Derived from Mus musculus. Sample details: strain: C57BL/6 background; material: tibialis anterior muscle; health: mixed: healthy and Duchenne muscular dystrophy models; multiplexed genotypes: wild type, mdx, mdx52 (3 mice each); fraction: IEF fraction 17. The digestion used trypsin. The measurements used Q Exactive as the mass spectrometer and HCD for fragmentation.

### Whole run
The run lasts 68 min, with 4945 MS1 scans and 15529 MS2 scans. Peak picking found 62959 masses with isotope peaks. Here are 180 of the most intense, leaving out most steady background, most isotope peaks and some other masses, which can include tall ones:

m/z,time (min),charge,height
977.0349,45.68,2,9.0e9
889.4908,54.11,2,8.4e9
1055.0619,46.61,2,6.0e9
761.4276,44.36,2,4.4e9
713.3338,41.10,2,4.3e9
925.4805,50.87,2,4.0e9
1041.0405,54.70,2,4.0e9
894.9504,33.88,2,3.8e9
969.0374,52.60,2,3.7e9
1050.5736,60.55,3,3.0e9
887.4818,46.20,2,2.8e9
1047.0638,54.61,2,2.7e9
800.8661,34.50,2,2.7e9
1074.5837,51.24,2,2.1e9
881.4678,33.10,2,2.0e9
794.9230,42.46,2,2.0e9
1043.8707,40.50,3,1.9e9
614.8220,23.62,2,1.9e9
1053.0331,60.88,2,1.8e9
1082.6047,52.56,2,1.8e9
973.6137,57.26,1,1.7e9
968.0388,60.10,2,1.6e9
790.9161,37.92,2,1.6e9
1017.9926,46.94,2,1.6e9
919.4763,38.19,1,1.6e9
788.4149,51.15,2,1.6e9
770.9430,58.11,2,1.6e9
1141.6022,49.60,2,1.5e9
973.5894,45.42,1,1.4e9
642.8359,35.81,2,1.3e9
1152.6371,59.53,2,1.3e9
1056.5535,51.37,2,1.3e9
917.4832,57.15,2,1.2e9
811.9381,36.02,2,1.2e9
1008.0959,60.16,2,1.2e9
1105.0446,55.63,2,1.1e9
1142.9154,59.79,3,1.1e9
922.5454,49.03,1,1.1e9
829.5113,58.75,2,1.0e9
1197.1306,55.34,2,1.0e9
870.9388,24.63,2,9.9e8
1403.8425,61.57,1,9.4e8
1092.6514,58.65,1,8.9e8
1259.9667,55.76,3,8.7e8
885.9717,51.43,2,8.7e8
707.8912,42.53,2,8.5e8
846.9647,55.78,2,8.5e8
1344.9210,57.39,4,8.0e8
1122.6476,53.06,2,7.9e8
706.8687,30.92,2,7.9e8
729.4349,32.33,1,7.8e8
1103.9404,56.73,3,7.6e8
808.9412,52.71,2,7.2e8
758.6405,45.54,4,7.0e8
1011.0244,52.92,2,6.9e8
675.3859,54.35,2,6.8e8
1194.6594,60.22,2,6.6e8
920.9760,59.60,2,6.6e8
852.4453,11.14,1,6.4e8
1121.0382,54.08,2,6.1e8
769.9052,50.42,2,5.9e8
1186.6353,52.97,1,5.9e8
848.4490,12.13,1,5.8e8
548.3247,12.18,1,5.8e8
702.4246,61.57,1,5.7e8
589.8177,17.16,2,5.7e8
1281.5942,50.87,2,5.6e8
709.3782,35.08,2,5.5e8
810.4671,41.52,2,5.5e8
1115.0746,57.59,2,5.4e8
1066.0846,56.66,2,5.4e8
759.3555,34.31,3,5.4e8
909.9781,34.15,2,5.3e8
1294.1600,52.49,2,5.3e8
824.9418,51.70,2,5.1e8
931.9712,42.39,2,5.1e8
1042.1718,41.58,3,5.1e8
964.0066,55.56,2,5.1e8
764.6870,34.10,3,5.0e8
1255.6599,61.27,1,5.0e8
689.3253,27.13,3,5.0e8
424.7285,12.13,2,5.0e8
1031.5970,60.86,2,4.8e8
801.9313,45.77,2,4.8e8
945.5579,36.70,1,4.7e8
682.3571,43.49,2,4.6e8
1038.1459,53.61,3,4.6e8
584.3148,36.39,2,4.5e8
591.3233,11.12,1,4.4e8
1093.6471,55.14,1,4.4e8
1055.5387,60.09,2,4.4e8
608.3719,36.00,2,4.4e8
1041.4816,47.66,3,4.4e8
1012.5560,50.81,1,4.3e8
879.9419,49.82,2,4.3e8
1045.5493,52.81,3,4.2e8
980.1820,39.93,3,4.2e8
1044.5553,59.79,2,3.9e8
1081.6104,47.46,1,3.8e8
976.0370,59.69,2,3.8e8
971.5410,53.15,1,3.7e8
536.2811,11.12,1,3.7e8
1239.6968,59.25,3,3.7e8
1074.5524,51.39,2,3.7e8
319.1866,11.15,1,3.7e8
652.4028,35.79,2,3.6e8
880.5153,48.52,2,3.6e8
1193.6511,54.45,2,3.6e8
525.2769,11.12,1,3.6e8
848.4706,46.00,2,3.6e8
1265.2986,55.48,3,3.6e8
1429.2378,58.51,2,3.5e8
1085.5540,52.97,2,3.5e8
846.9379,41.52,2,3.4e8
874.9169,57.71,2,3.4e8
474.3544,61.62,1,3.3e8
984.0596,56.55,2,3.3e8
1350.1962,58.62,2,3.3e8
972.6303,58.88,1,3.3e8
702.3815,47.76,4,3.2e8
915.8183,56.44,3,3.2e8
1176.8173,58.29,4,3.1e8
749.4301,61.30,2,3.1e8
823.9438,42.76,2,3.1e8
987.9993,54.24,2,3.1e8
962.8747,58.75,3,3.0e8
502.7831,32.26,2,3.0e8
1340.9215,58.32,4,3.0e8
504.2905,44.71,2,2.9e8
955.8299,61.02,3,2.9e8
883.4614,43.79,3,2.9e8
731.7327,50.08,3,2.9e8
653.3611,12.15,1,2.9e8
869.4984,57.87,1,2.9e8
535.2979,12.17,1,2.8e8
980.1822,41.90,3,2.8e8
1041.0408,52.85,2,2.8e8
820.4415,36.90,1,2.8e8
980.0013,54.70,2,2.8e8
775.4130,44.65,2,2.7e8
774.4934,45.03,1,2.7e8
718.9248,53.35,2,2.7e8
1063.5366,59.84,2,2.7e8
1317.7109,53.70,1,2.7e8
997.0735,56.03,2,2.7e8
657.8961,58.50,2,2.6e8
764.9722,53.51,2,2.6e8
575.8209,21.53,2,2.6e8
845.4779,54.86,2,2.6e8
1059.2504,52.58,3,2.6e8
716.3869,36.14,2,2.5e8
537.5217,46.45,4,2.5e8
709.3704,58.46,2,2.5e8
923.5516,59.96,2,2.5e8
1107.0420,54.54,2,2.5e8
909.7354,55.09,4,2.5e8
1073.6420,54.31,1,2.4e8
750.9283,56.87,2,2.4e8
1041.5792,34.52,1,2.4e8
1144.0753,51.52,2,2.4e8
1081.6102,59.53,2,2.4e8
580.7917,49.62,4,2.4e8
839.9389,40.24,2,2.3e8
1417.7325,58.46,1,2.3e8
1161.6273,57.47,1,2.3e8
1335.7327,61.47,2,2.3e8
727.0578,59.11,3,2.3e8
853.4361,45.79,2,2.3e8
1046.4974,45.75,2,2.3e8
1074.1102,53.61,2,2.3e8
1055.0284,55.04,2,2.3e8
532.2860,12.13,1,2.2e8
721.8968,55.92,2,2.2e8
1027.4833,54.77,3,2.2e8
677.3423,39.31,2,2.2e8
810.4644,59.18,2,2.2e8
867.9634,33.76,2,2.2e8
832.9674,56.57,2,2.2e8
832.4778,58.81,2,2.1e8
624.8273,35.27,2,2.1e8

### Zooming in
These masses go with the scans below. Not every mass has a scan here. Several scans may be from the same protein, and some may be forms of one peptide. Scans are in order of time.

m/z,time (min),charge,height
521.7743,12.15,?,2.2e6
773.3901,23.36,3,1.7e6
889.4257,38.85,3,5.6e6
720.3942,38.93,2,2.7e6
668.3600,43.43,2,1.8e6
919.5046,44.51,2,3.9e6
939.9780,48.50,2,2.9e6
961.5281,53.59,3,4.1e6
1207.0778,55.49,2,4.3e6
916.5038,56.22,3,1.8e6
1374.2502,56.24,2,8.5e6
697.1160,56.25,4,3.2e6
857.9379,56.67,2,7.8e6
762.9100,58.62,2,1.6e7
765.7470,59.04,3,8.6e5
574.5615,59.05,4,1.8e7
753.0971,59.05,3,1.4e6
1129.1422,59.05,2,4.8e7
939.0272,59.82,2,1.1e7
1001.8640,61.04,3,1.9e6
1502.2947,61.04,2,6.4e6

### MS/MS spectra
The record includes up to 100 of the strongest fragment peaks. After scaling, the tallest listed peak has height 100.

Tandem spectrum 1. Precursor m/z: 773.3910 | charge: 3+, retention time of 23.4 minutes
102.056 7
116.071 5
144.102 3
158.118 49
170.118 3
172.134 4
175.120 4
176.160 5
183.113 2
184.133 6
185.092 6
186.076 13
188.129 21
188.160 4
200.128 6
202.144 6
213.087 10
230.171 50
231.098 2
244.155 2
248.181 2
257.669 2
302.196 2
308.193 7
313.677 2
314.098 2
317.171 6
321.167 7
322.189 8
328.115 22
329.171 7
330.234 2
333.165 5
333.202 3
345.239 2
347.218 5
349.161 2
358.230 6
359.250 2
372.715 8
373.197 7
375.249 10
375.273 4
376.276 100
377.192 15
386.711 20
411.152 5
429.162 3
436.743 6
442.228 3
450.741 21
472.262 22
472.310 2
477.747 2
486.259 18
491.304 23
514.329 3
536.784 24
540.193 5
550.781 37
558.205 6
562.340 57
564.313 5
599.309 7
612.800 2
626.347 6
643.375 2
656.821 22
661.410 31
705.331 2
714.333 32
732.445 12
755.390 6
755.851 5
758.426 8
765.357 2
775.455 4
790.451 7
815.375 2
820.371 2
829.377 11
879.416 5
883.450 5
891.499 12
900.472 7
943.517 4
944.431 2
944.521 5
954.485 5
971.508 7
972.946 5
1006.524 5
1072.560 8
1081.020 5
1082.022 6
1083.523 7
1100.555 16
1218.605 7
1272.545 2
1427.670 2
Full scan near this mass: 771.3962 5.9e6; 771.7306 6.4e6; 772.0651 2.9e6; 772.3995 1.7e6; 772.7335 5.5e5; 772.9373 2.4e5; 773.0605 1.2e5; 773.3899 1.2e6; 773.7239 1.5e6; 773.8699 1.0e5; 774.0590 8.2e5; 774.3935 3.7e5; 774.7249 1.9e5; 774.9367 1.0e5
Peak labels: imm(E) 102.056, int. PD-CO 185.092, int. PD 213.087, whole tag 230.171, b2++ 257.669, b3-NH3++ 313.677, b3++ 322.189, a1 330.234, b1 358.230, y1-NH3 359.250, y1 376.276, b4++ 386.711, b5-NH3++ 442.228, b5++ 450.741, b6-NH3++ 477.747, b6++ 486.259, y2 491.304, b2 514.329, b7++ 550.781, y3 562.340, b8++ 599.309, b3-NH3 626.347, b3 643.375, b9++ 656.821, b4-NH3 755.390, y12-NH3++ 765.357, b5-NH3 883.450, b5 900.472, a6 943.517, b6-NH3 954.485, b6 971.508, y7 1006.524, a7 1072.560, b7-NH3 1083.523, b7 1100.555, y9 1218.605
Call: [+229.1629]-QREEQAEPDGTE[+14.0157]E[+14.0157]ADK[+229.1629], probability 0.85

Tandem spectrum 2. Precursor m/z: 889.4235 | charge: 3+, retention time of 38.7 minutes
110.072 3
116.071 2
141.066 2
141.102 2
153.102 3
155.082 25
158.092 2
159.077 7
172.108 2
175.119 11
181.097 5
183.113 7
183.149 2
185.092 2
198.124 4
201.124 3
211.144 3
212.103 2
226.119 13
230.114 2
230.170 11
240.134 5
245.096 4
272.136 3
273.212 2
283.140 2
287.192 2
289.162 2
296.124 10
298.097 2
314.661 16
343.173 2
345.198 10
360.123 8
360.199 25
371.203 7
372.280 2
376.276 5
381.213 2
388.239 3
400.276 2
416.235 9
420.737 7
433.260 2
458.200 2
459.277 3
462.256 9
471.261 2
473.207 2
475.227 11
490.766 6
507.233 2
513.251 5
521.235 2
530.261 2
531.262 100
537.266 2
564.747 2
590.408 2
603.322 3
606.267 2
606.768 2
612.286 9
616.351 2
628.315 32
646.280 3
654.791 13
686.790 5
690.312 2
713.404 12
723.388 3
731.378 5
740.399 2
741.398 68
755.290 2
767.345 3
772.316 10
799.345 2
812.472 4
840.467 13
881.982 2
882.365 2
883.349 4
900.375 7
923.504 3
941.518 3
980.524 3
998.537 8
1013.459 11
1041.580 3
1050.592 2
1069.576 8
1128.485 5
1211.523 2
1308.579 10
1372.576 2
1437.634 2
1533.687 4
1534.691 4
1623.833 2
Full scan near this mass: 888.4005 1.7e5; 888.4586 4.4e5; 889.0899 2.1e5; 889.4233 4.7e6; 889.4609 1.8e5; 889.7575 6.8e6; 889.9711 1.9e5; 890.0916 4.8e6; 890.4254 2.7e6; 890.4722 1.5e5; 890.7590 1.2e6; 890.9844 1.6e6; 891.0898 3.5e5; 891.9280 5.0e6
Peak labels: imm(H) 110.072, int. TG-H2O 141.066, int. PG 155.082, y1-NH3 158.092, int. TG 159.077, y1 175.119, int. VT-H2O 183.113, int. PL-CO 183.149, int. VT 201.124, int. PL 211.144, int. TGA-H2O 212.103, int. GAP 226.119, int. TGA 230.114, whole tag 230.170, int. PM[+15.9949] 245.096, y2-NH3 272.136, int. GAPG 283.140, y2 289.162, int. C[+57.0215]H 298.097, y3-NH3 343.173, b1 345.198, int. PM[+15.9949]D 360.123, y3 360.199, a2 388.239, b2 416.235, y4-NH3 458.200, int. PM[+15.9949]DL 473.207, y4 475.227, y8++ 507.233, b3-H2O 513.251, b3 531.262, y9++ 564.747, y5 612.286, b4 628.315, y11-CH4SO++ 654.791, y11++ 686.790, a5 713.404, b5-H2O 723.388, b5 741.398, y6-NH3 755.290, y14-CH4SO++ 767.345, y6 772.316, y14++ 799.345, a6 812.472, b6 840.467, y7-H2O 882.365, y7-NH3 883.349, y7 900.375, b7-H2O 923.504, b7 941.518, b8-H2O 980.524, b8 998.537, y8 1013.459, a9 1041.580, b9 1069.576, y9 1128.485, y10-CH4SO 1211.523, y11-CH4SO 1308.579, y11 1372.576, y14-CH4SO 1533.687, y14-CH4SO isotope 1534.691
Call: [+229.1629]-DADPLVTGAPGAPM[+15.9949]DLQC[+57.0215]HDANR, probability 0.99

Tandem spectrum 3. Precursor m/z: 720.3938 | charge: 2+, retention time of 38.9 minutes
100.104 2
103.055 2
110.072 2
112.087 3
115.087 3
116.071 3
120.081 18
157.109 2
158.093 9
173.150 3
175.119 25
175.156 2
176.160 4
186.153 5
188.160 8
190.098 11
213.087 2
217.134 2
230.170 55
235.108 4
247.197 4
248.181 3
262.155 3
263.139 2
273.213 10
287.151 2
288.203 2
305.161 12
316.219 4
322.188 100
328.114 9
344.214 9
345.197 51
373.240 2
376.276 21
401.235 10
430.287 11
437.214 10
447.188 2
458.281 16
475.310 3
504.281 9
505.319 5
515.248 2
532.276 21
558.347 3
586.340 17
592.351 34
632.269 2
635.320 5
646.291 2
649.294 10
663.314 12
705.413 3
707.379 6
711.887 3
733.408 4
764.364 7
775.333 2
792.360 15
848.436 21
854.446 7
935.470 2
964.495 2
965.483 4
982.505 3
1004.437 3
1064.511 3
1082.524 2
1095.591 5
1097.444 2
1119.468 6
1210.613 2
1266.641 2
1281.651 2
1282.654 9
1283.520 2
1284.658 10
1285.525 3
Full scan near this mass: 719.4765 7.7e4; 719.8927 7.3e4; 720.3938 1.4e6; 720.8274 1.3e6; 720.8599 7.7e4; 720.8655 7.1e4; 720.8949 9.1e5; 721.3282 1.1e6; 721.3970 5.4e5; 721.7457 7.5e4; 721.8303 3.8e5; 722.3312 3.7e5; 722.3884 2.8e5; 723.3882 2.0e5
Peak labels: imm(F) 120.081, whole tag 230.170, b1 345.197, y1 376.276, a2 430.287, b2 458.281, y2 505.319, a3 558.347, b3 586.340, y3 592.351, a4 705.413, y4 707.379, parent-NH3++ 711.887, b4 733.408, b5 848.436, y5 854.446, b6 935.470, y6-H2O 964.495, y6-NH3 965.483, y6 982.505, b7 1064.511, y7 1095.591
Call: [+229.1629]-DIQFDSEK[+229.1629], probability 0.99
Looks chimeric with: [+229.1629]-NGMMEPDDFR/2 at m/z 720.83, with y1 175.119, y2 322.188, b2 401.235, y3 437.214, b3 532.276, y5 649.294, b4 663.314, b5 792.360, b7 1004.437, y9 1097.444, b8 1119.468

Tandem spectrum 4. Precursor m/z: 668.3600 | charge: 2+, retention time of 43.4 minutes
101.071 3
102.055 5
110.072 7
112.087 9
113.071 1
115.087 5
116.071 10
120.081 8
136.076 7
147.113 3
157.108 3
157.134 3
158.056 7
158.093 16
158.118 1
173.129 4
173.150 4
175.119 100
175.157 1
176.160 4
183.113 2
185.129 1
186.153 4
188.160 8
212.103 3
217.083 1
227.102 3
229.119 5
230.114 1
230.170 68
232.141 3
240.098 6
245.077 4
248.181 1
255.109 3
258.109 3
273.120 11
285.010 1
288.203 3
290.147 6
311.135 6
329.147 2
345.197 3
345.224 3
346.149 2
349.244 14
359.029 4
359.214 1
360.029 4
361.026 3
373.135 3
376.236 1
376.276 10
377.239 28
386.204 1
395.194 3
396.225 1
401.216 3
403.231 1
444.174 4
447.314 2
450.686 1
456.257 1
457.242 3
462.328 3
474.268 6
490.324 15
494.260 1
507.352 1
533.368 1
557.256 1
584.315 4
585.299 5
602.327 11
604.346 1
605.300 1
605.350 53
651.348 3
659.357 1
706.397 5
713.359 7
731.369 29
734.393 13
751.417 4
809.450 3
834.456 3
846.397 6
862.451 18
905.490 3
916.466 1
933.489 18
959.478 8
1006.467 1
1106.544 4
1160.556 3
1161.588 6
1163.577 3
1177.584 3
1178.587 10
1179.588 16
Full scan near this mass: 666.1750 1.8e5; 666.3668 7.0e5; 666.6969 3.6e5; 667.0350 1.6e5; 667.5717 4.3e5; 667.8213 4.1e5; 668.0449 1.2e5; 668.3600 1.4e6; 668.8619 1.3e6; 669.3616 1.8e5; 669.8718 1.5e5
Peak labels: imm(Q) 101.071, imm(E) 102.055, imm(R-NH3) 112.087, imm(F) 120.081, y1-H2O 157.108, int. AI-CO 157.134, y1-NH3 158.093, y1 175.119, int. AI 185.129, int. DE-CO 217.083, int. LD 229.119, int. EQ-CO 230.114, whole tag 230.170, int. EQ-H2O 240.098, int. DE 245.077, int. EQ 258.109, y2-NH3 273.120, y2 290.147, int. EQA-H2O 311.135, int. EQA 329.147, a1 349.244, int. DEQ 373.135, b1 377.239, y3-NH3 386.204, y3 403.231, int. DEQA 444.174, y4-H2O 456.257, y4-NH3 457.242, a2 462.328, y4 474.268, b2 490.324, y5-H2O 584.315, y5-NH3 585.299, y5 602.327, b3 605.350, parent-H2O++ 659.357, a4 706.397, y6-H2O 713.359, y6 731.369, b4 734.393, a5 834.456, y7 846.397, b5 862.451, a6 905.490, b6-NH3 916.466, b6 933.489, y8 959.478
Call: [+229.1629]-FLDEQAIDR, probability 0.99

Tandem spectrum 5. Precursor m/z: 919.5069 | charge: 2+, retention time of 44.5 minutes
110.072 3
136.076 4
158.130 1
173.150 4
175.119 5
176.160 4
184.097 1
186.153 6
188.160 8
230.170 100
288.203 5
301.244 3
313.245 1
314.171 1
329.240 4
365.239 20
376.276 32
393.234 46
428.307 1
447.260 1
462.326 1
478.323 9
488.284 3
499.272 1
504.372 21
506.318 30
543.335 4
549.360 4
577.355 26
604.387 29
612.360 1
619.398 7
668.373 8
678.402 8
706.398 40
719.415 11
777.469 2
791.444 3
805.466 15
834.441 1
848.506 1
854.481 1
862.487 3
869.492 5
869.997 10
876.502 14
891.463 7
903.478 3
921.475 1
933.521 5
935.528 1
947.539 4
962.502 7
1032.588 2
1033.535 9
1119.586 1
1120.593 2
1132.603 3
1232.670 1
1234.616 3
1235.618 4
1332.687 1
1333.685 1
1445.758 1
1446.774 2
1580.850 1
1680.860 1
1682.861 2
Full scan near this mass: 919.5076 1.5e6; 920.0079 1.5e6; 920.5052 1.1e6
Peak labels: imm(Y) 136.076, whole tag 230.170, int. LAE 314.171, a1 365.239, y1 376.276, b1 393.234, a2 478.323, b2 506.318, a3 549.360, b3 577.355, y2 604.387, a4 678.402, b4 706.398, y3 719.415, a5 777.469, b5 805.466, y4 834.441, a6 848.506, b6 876.502, y5 891.463, b7 947.539, y6 962.502, y7 1033.535, b9 1119.586, b9 isotope 1120.593, y8 1132.603, b10 1234.616, b10 isotope 1235.618, y10 1332.687, y10 isotope 1333.685, y11 1445.758
Call: [+229.1629]-YLAEVAAGDDK[+100.0160]K[+229.1629], probability 0.90

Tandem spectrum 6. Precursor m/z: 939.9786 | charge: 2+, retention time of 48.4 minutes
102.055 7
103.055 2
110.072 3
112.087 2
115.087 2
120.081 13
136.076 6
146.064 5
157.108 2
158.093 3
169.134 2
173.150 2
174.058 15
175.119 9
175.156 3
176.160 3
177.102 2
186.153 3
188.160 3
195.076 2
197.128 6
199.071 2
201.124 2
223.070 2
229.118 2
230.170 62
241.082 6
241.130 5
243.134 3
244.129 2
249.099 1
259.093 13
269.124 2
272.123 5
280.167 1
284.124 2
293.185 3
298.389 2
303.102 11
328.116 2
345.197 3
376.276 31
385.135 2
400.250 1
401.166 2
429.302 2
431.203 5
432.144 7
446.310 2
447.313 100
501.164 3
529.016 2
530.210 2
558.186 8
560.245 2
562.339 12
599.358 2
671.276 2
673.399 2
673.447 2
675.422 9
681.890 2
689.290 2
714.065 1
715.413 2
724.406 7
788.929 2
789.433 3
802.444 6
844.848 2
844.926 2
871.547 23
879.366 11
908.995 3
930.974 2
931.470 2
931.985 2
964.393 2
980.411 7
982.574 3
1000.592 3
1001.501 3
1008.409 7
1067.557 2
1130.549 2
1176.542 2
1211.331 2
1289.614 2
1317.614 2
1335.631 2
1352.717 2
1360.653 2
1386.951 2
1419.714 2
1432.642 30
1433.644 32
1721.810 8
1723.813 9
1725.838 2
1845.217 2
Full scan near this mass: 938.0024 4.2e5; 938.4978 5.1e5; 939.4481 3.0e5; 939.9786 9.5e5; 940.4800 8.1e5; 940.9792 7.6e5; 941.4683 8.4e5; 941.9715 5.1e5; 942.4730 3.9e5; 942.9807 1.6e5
Peak labels: imm(E) 102.055, imm(R-NH3) 112.087, imm(F) 120.081, a1 146.064, int. PV-CO 169.134, b1 174.058, int. PV 197.128, int. LD-CO 201.124, int. LD 229.118, whole tag 230.170, int. EE-H2O 241.082, int. EE 259.093, b2 303.102, y1 376.276, y2-H2O 429.302, b3 432.144, y2 447.313, b4-H2O 501.164, b5-H2O 558.186, y3 562.339, y4 675.422, y11++ 724.406, y12++ 788.929, y12++ isotope 789.433, y6 871.547, b7 879.366, parent-H2O++ 930.974, parent-NH3++ 931.470, a8 980.411, y7-H2O 982.574, y7 1000.592, b8 1008.409, a11 1289.614, b11 1317.614, b12 1432.642, b12 isotope 1433.644
Call: [+42.0106]-MEESGFREPVLDAK[+229.1629], probability 0.99

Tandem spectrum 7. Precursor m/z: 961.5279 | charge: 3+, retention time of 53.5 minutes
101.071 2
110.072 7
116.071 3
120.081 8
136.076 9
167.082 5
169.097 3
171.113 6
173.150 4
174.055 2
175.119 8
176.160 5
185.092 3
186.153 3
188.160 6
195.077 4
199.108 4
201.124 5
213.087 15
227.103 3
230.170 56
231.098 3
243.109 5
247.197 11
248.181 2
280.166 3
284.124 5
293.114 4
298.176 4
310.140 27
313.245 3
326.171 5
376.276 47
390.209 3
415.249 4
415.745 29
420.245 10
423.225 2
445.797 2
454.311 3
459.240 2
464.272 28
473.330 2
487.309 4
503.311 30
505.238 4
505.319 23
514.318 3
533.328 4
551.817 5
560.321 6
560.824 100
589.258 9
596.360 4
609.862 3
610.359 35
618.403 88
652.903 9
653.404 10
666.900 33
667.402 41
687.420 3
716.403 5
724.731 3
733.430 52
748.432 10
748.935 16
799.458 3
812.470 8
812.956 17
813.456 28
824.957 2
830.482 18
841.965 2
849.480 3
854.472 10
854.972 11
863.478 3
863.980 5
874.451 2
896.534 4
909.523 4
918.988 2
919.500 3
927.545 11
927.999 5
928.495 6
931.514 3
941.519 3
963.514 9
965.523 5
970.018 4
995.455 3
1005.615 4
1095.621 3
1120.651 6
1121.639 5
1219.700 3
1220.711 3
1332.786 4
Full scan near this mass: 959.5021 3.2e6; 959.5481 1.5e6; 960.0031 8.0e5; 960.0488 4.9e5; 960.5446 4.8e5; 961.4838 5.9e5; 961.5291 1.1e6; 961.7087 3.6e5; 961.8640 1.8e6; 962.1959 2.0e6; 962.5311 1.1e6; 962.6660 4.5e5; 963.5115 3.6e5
Peak labels: imm(Y) 136.076, int. TP-CO 171.113, int. PD-CO 185.092, int. TP 199.108, int. PD 213.087, whole tag 230.170, int. ET 231.098, int. YE 293.114, int. PPD 310.140, int. PDL 326.171, y1 376.276, y5++ 415.745, b1 420.245, int. PPDL 423.225, b3++ 445.797, y6++ 464.272, y2-H2O 487.309, b4++ 503.311, y2 505.319, b2 533.328, b5-H2O++ 551.817, b5++ 560.824, b6++ 610.359, y3 618.403, b7++ 666.900, b7++ isotope 667.402, y4-NH3 716.403, y4 733.430, b8++ 748.432, b8++ isotope 748.935, y5-H2O 812.470, b9++ 812.956, y5-NH3 813.456, y5 830.482, b10-H2O++ 854.472, b10-NH3++ 854.972, b10++ 863.478, b10++ isotope 863.980, y6-H2O 909.523, b11-H2O++ 918.988, b11++ 927.999, b11++ isotope 928.495, b12-NH3++ 970.018, b4 1005.615, b5 1120.651, b6 1219.700, b6 isotope 1220.711, b7 1332.786
Call: [+229.1629]-W[+3.9949]LK[+229.1629]DDVLYETETPPDLEK[+229.1629], probability 0.90

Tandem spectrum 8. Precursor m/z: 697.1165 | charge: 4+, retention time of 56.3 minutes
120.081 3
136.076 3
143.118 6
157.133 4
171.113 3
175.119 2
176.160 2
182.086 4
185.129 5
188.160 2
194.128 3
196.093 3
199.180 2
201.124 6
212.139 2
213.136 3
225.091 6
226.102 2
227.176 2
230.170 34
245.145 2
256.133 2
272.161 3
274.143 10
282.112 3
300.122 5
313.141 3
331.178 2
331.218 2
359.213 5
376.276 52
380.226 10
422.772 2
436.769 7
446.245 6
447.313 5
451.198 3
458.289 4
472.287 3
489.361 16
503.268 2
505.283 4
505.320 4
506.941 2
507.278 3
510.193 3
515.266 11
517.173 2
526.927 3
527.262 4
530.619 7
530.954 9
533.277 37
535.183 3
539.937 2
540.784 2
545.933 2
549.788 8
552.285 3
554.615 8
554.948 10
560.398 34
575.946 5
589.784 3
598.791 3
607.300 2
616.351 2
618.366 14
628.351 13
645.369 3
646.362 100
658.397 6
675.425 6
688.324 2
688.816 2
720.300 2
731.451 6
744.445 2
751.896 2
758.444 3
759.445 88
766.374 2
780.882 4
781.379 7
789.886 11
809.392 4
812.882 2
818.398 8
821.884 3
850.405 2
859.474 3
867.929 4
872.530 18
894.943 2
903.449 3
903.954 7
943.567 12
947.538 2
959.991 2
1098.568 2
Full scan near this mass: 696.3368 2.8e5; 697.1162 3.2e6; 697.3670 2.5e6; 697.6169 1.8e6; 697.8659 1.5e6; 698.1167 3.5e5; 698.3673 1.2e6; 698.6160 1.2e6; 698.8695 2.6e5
Peak labels: -
Call: unidentified

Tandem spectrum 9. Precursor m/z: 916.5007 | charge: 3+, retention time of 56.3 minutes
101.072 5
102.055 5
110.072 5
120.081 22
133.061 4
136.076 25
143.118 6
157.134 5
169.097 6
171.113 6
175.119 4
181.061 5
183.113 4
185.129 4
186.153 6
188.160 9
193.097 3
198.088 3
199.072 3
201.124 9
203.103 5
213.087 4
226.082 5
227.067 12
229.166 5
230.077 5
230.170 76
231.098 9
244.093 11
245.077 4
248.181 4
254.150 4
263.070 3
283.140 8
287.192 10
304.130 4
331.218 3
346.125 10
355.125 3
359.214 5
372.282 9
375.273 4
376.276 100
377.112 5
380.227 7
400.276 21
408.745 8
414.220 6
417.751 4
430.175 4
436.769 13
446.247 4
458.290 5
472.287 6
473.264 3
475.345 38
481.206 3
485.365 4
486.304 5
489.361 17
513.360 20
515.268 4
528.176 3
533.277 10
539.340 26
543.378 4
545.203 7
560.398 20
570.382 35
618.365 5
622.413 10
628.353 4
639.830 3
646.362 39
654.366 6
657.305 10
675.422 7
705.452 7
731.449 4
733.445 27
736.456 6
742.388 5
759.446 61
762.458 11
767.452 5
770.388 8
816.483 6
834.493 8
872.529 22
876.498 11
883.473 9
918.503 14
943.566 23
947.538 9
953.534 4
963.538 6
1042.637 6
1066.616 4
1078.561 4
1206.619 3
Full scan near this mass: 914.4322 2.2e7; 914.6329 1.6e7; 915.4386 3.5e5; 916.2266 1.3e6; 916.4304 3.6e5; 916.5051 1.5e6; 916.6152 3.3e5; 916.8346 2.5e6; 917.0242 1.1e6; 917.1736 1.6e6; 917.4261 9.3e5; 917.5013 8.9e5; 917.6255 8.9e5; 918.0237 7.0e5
Peak labels: imm(E) 102.055, whole tag 230.170, int. PAN 283.140, a1 331.218, b1 359.214, y1 376.276, int. NM[+15.9949]D 377.112, int. PANM[+15.9949] 430.175, b2 446.247, y2 489.361, b3-H2O 515.268, b3 533.277, int. PANM[+15.9949]D 545.203, y3 560.398, a4 618.365, b4-H2O 628.353, b4 646.362, y4 675.422, a5 731.449, b5 759.446, y5 762.458, b6 872.529, y6 876.498, b7 943.566, y7 947.538, b8 1042.637
Call: [+229.1629]-ESSLILAVTPANM[+15.9949]DLANSDALK[+229.1629], probability 0.99

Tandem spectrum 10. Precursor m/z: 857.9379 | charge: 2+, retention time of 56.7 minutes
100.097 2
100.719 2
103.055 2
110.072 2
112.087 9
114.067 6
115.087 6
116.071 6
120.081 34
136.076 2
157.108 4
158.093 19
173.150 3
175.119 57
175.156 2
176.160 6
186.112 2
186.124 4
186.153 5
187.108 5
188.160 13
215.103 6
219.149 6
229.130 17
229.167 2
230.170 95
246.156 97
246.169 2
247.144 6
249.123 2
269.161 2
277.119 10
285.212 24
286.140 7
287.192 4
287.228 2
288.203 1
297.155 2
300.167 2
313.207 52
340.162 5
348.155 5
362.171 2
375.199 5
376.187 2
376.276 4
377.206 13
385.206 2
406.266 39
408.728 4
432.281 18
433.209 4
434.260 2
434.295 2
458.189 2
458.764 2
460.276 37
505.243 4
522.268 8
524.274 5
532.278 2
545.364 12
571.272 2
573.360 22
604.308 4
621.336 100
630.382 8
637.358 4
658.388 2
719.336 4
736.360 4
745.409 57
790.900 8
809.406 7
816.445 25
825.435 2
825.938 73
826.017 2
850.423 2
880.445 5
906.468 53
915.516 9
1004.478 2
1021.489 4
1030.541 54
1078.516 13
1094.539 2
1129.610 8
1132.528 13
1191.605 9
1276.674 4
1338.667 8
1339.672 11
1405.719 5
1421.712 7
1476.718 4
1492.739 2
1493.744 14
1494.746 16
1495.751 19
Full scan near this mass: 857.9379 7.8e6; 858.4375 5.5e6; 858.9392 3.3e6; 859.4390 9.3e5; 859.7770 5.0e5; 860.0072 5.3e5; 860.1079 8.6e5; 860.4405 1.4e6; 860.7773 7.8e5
Peak labels: imm(R-NH3) 112.087, imm(F) 120.081, y1-H2O 157.108, y1-NH3 158.093, y1 175.119, y2-NH3 229.130, whole tag 230.170, y2 246.156, int. LGD 286.140, int. FEA 348.155, int. DVF 362.171, y3 375.199, int. VFE 376.187, b1 377.206, int. AVDV 385.206, int. FLGD 433.209, b2-CH4SO 460.276, y4-NH3 505.243, y4 522.268, b2 524.274, b3-CH4SO 573.360, y5-NH3 604.308, y5 621.336, b4-CH4SO 630.382, b3 637.358, y6-NH3 719.336, y6 736.360, b5-CH4SO 745.409, b5 809.406, b6-CH4SO 816.445, parent-CH4SO++ 825.938, b6 880.445, y8 906.468, b7-CH4SO 915.516, y9-NH3 1004.478, y9 1021.489, b8-CH4SO 1030.541, y10 1078.516, b8 1094.539, b9-CH4SO 1129.610, y11 1191.605, b10-CH4SO 1276.674, y12 1338.667, y12 isotope 1339.672, b11-CH4SO 1405.719
Call: [+229.1629]-M[+15.9949]FLGDAVDVFEAR, probability 0.99

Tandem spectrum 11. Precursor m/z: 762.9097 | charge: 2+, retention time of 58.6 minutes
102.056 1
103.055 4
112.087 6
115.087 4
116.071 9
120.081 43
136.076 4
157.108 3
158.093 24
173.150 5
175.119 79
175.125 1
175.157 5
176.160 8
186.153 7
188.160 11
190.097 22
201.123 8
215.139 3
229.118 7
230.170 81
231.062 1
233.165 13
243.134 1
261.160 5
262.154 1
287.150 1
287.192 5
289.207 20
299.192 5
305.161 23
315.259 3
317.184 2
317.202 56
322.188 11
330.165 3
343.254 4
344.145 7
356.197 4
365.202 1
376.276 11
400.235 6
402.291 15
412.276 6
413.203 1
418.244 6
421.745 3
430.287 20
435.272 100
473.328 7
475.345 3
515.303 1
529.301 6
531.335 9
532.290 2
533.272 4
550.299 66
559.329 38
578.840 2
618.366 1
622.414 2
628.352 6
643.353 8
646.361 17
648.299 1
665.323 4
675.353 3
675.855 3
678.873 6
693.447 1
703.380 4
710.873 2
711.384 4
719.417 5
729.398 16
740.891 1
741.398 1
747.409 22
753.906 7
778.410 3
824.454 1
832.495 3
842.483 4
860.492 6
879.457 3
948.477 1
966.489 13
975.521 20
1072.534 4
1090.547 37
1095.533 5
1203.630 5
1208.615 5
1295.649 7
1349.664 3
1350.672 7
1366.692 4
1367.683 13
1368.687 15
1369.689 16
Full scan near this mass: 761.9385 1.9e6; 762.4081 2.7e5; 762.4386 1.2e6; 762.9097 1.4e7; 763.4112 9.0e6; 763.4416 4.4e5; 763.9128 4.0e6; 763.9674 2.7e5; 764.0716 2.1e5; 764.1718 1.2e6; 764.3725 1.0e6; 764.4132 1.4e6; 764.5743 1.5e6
Peak labels: imm(E) 102.056, imm(R-NH3) 112.087, imm(F) 120.081, y1-H2O 157.108, y1-NH3 158.093, y1 175.119, int. LD-CO 201.123, int. TL 215.139, int. LD 229.118, whole tag 230.170, int. DD 231.062, int. LF-CO 233.165, int. IE 243.134, int. LF 261.160, a1 289.207, y2-NH3 305.161, b1 317.202, y2 322.188, int. IES 330.165, int. LDD 344.145, a2 402.291, b2-H2O 412.276, y3-NH3 418.244, b2 430.287, y3 435.272, a3 531.335, y4-H2O 532.290, y4-NH3 533.272, y4 550.299, b3 559.329, a4 618.366, b4-H2O 628.352, b4 646.361, y5-NH3 648.299, y5 665.323, a5 719.417, b5-H2O 729.398, b5 747.409, parent-H2O++ 753.906, y6 778.410, a6 832.495, b6-H2O 842.483, b6 860.492, y7 879.457, y8-H2O 948.477, y8 966.489, b7 975.521, b8-H2O 1072.534, b8 1090.547, y9 1095.533, b9 1203.630, y10 1208.615
Call: [+229.1629]-SIESTLDDLFR, probability 0.99

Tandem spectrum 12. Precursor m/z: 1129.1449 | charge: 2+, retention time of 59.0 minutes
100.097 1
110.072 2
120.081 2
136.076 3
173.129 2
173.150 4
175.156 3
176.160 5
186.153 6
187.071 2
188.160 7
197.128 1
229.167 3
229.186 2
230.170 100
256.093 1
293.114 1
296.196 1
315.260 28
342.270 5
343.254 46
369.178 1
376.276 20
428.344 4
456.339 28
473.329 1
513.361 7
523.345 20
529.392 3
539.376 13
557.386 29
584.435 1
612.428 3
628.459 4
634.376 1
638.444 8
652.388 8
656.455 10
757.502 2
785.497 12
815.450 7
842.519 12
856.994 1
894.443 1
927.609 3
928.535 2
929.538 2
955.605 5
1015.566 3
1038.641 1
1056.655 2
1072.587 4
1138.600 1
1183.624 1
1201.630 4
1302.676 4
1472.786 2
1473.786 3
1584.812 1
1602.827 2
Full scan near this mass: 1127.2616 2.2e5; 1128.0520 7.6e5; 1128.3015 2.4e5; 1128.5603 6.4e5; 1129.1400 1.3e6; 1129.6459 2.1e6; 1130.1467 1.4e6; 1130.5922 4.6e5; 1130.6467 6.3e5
Peak labels: imm(F) 120.081, imm(Y) 136.076, int. EG 187.071, whole tag 230.170, int. YE 293.114, a1 315.260, b1 343.254, y1 376.276, a2 428.344, b2 456.339, y2 523.345, a3 529.392, b3-H2O 539.376, b3 557.386, a4 628.459, y3-H2O 634.376, b4-H2O 638.444, y3 652.388, b4 656.455, a5 757.502, b5 785.497, y4 815.450, b6 842.519, a7 927.609, y5 928.535, b7 955.605, y6 1015.566, b8-H2O 1038.641, b8 1056.655, y7 1072.587, y8-H2O 1183.624, y8 1201.630, y9 1302.676, y11 1472.786, y11 isotope 1473.786, y12-NH3 1584.812
Call: [+229.1629]-ILTVEGLTEGSLYEFK[+229.1629], probability 0.99

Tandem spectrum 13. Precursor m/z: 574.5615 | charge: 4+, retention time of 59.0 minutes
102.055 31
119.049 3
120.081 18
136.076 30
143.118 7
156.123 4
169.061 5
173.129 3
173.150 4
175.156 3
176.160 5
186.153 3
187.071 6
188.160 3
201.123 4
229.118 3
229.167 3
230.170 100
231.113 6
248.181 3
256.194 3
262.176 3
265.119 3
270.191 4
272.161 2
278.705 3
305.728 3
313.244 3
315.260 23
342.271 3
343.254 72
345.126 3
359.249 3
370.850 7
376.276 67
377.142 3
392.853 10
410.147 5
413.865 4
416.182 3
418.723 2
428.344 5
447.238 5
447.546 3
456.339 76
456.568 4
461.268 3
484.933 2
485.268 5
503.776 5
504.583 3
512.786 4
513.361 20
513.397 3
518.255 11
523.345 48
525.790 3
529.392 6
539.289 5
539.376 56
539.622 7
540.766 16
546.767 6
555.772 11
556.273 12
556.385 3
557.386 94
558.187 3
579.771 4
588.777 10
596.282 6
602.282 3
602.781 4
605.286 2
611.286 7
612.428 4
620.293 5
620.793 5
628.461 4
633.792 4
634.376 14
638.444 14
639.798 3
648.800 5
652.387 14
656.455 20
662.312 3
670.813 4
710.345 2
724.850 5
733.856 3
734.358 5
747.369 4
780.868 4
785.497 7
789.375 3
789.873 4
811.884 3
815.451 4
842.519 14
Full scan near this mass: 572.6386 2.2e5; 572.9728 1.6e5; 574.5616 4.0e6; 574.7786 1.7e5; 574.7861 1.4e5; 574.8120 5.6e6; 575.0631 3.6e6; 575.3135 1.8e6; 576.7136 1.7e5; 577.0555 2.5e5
Against scan 12, the neutral mass is about 37.94 Da heavier. The peaks in common include that scan's b3, b4, b5, b6, y1, y2, y3 and y4.
Peak labels: imm(E) 102.055, imm(F) 120.081, imm(Y) 136.076, int. EG-H2O 169.061, int. TV-CO 173.129, int. EG 187.071, int. TV 201.123, int. VE 229.118, whole tag 230.170, y2++ 262.176, int. GLT 272.161, a1 315.260, b1 343.254, y1-NH3 359.249, y1 376.276, a2 428.344, b2 456.339, y2 523.345, a3 529.392, b3-H2O 539.376, b3 557.386, y8-H2O++ 611.286, y8++ 620.293, y8++ isotope 620.793, a4 628.461, y3-H2O 634.376, b4-H2O 638.444, y3 652.387, b4 656.455, y9++ 670.813, b5 785.497, y12-NH3++ 811.884, y4 815.451, b6 842.519
Call: [+229.1629]-ILTVEGLTEGSLYEFK[+229.1629] and a calcium ion in place of two protons (+37.947 Da), position not fixed by the fragments, probability 0.90

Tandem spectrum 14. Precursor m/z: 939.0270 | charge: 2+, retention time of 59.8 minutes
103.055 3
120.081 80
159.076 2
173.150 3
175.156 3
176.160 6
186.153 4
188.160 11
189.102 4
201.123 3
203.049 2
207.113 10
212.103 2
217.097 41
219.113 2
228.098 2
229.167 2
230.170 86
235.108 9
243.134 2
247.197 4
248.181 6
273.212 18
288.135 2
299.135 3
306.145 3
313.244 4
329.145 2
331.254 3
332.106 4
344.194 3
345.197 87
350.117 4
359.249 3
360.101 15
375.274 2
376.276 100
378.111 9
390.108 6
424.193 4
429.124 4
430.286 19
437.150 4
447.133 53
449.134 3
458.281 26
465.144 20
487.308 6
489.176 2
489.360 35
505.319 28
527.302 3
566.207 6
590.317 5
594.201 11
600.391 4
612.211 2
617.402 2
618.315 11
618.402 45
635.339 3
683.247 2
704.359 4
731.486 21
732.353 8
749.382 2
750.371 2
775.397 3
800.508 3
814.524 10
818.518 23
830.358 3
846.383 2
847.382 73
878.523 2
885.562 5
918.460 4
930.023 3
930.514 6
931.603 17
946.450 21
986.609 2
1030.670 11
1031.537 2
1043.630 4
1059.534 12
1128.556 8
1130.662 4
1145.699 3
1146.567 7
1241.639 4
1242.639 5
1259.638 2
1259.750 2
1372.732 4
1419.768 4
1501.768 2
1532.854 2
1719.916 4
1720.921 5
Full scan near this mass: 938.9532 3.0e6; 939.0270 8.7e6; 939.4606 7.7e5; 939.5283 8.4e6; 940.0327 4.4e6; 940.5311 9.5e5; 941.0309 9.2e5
Peak labels: int. LS 201.123, whole tag 230.170, int. LE 243.134, int. NDV 329.145, b1 345.197, y1-NH3 359.249, y1 376.276, int. C[+57.0215]ND 390.108, a2 430.286, b2 458.281, y2-H2O 487.308, int. C[+57.0215]NDV 489.176, y2 505.319, a3 590.317, y3-H2O 600.391, b3 618.315, y3 618.402, a4 704.359, y4 731.486, b4 732.353, y5-H2O 800.508, y5 818.518, b5-NH3 830.358, b5 847.382, a6 918.460, parent-H2O++ 930.023, parent-NH3++ 930.514, y6 931.603, b6 946.450, y7 1030.670, a7 1031.537, b7 1059.534, b8-H2O 1128.556, y8 1145.699, b8 1146.567, b9-H2O 1241.639, b9-H2O isotope 1242.639, y9 1259.750, b10 1372.732, y10 1419.768, b11 1501.768, y11 1532.854
Call: [+229.1629]-DIC[+57.0215]NDVLSLLEK[+229.1629], probability 0.99

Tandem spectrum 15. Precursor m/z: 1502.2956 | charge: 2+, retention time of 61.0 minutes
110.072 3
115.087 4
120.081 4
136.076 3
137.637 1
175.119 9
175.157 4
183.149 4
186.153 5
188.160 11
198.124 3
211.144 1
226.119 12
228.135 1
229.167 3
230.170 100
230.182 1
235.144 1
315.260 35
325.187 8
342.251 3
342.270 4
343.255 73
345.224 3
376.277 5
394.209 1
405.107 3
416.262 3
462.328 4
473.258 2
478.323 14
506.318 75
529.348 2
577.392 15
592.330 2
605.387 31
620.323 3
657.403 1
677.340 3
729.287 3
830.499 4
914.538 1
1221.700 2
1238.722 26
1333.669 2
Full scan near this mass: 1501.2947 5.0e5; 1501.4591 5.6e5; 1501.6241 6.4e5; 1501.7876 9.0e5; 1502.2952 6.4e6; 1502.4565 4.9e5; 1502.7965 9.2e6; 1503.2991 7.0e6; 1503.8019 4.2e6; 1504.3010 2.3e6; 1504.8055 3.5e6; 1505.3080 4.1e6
Peak labels: imm(F) 120.081, imm(Y) 136.076, y1 175.119, int. PL-CO 183.149, int. PQ-CO 198.124, int. PL 211.144, int. PQ 226.119, int. QV 228.135, whole tag 230.170, a1 315.260, int. VPQ 325.187, b1 343.255, y3 345.224, int. C[+57.0215]ED 405.107, y4 416.262, a2 478.323, b2 506.318, y5 529.348, a3 577.392, b3 605.387, y6 657.403, int. PQVC[+57.0215]ED 729.287, b5 830.499, y9 914.538, y12-NH3 1221.700, y12 1238.722, b9 1333.669
Call: [+229.1629]-IYVPQVC[+57.0215]EDVFADPLNSAVQLAGLR, probability 0.99

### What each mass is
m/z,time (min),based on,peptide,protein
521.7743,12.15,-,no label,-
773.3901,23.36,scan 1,[+229.1629]-QREEQAEPDGTE[+14.0157]E[+14.0157]ADK[+229.1629],Myh7
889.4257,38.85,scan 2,[+229.1629]-DADPLVTGAPGAPM[+15.9949]DLQC[+57.0215]HDANR,Myom2
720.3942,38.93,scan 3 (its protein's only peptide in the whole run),[+229.1629]-DIQFDSEK[+229.1629],Alox5 (rests on one peptide)
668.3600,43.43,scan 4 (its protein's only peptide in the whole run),[+229.1629]-FLDEQAIDR,Akap9 (rests on one peptide)
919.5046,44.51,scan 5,[+229.1629]-YLAEVAAGDDK[+100.0160]K[+229.1629],Ywhaz
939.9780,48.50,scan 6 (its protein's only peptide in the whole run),[+42.0106]-MEESGFREPVLDAK[+229.1629],Commd6 (rests on one peptide)
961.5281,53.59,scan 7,[+229.1629]-W[+3.9949]LK[+229.1629]DDVLYETETPPDLEK[+229.1629],Myom2
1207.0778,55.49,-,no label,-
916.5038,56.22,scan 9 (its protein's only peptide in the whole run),[+229.1629]-ESSLILAVTPANM[+15.9949]DLANSDALK[+229.1629],Dnm2 (rests on one peptide)
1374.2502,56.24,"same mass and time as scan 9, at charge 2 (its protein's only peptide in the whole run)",[+229.1629]-ESSLILAVTPANM[+15.9949]DLANSDALK[+229.1629],Dnm2 (rests on one peptide)
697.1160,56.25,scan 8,no label,-
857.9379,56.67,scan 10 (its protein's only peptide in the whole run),[+229.1629]-M[+15.9949]FLGDAVDVFEAR,Nup58 (rests on one peptide)
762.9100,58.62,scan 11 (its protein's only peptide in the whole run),[+229.1629]-SIESTLDDLFR,Agrn (rests on one peptide)
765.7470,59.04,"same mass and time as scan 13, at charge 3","[+229.1629]-ILTVEGLTEGSLYEFK[+229.1629] plus a calcium ion in place of two protons (+37.947 Da), site not determined",Myom2
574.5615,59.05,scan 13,[+229.1629]-ILTVEGLTEGSLYEFK[+229.1629] with a calcium ion in place of two protons (+37.947 Da); the site is not settled,Myom2
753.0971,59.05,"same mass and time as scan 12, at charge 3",[+229.1629]-ILTVEGLTEGSLYEFK[+229.1629],Myom2
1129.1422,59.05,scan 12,[+229.1629]-ILTVEGLTEGSLYEFK[+229.1629],Myom2
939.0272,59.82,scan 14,[+229.1629]-DIC[+57.0215]NDVLSLLEK[+229.1629],Ywhaz
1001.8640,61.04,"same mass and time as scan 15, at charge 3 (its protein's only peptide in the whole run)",[+229.1629]-IYVPQVC[+57.0215]EDVFADPLNSAVQLAGLR,Armc10 (rests on one peptide)
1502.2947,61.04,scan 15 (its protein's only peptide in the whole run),[+229.1629]-IYVPQVC[+57.0215]EDVFADPLNSAVQLAGLR,Armc10 (rests on one peptide)

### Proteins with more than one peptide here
- Scans 2, 7, 12 and 13: 3 peptides of Myomesin 2 (Myom2, Q14BI5). These scans cover residues 374-396, 769-784 and 1163-1180 of its 1463 residues.
- Scans 5 and 14: 2 peptides of 14-3-3 protein zeta/delta (Ywhaz, P63101). These scans cover residues 92-103 and 128-139 of its 245 residues.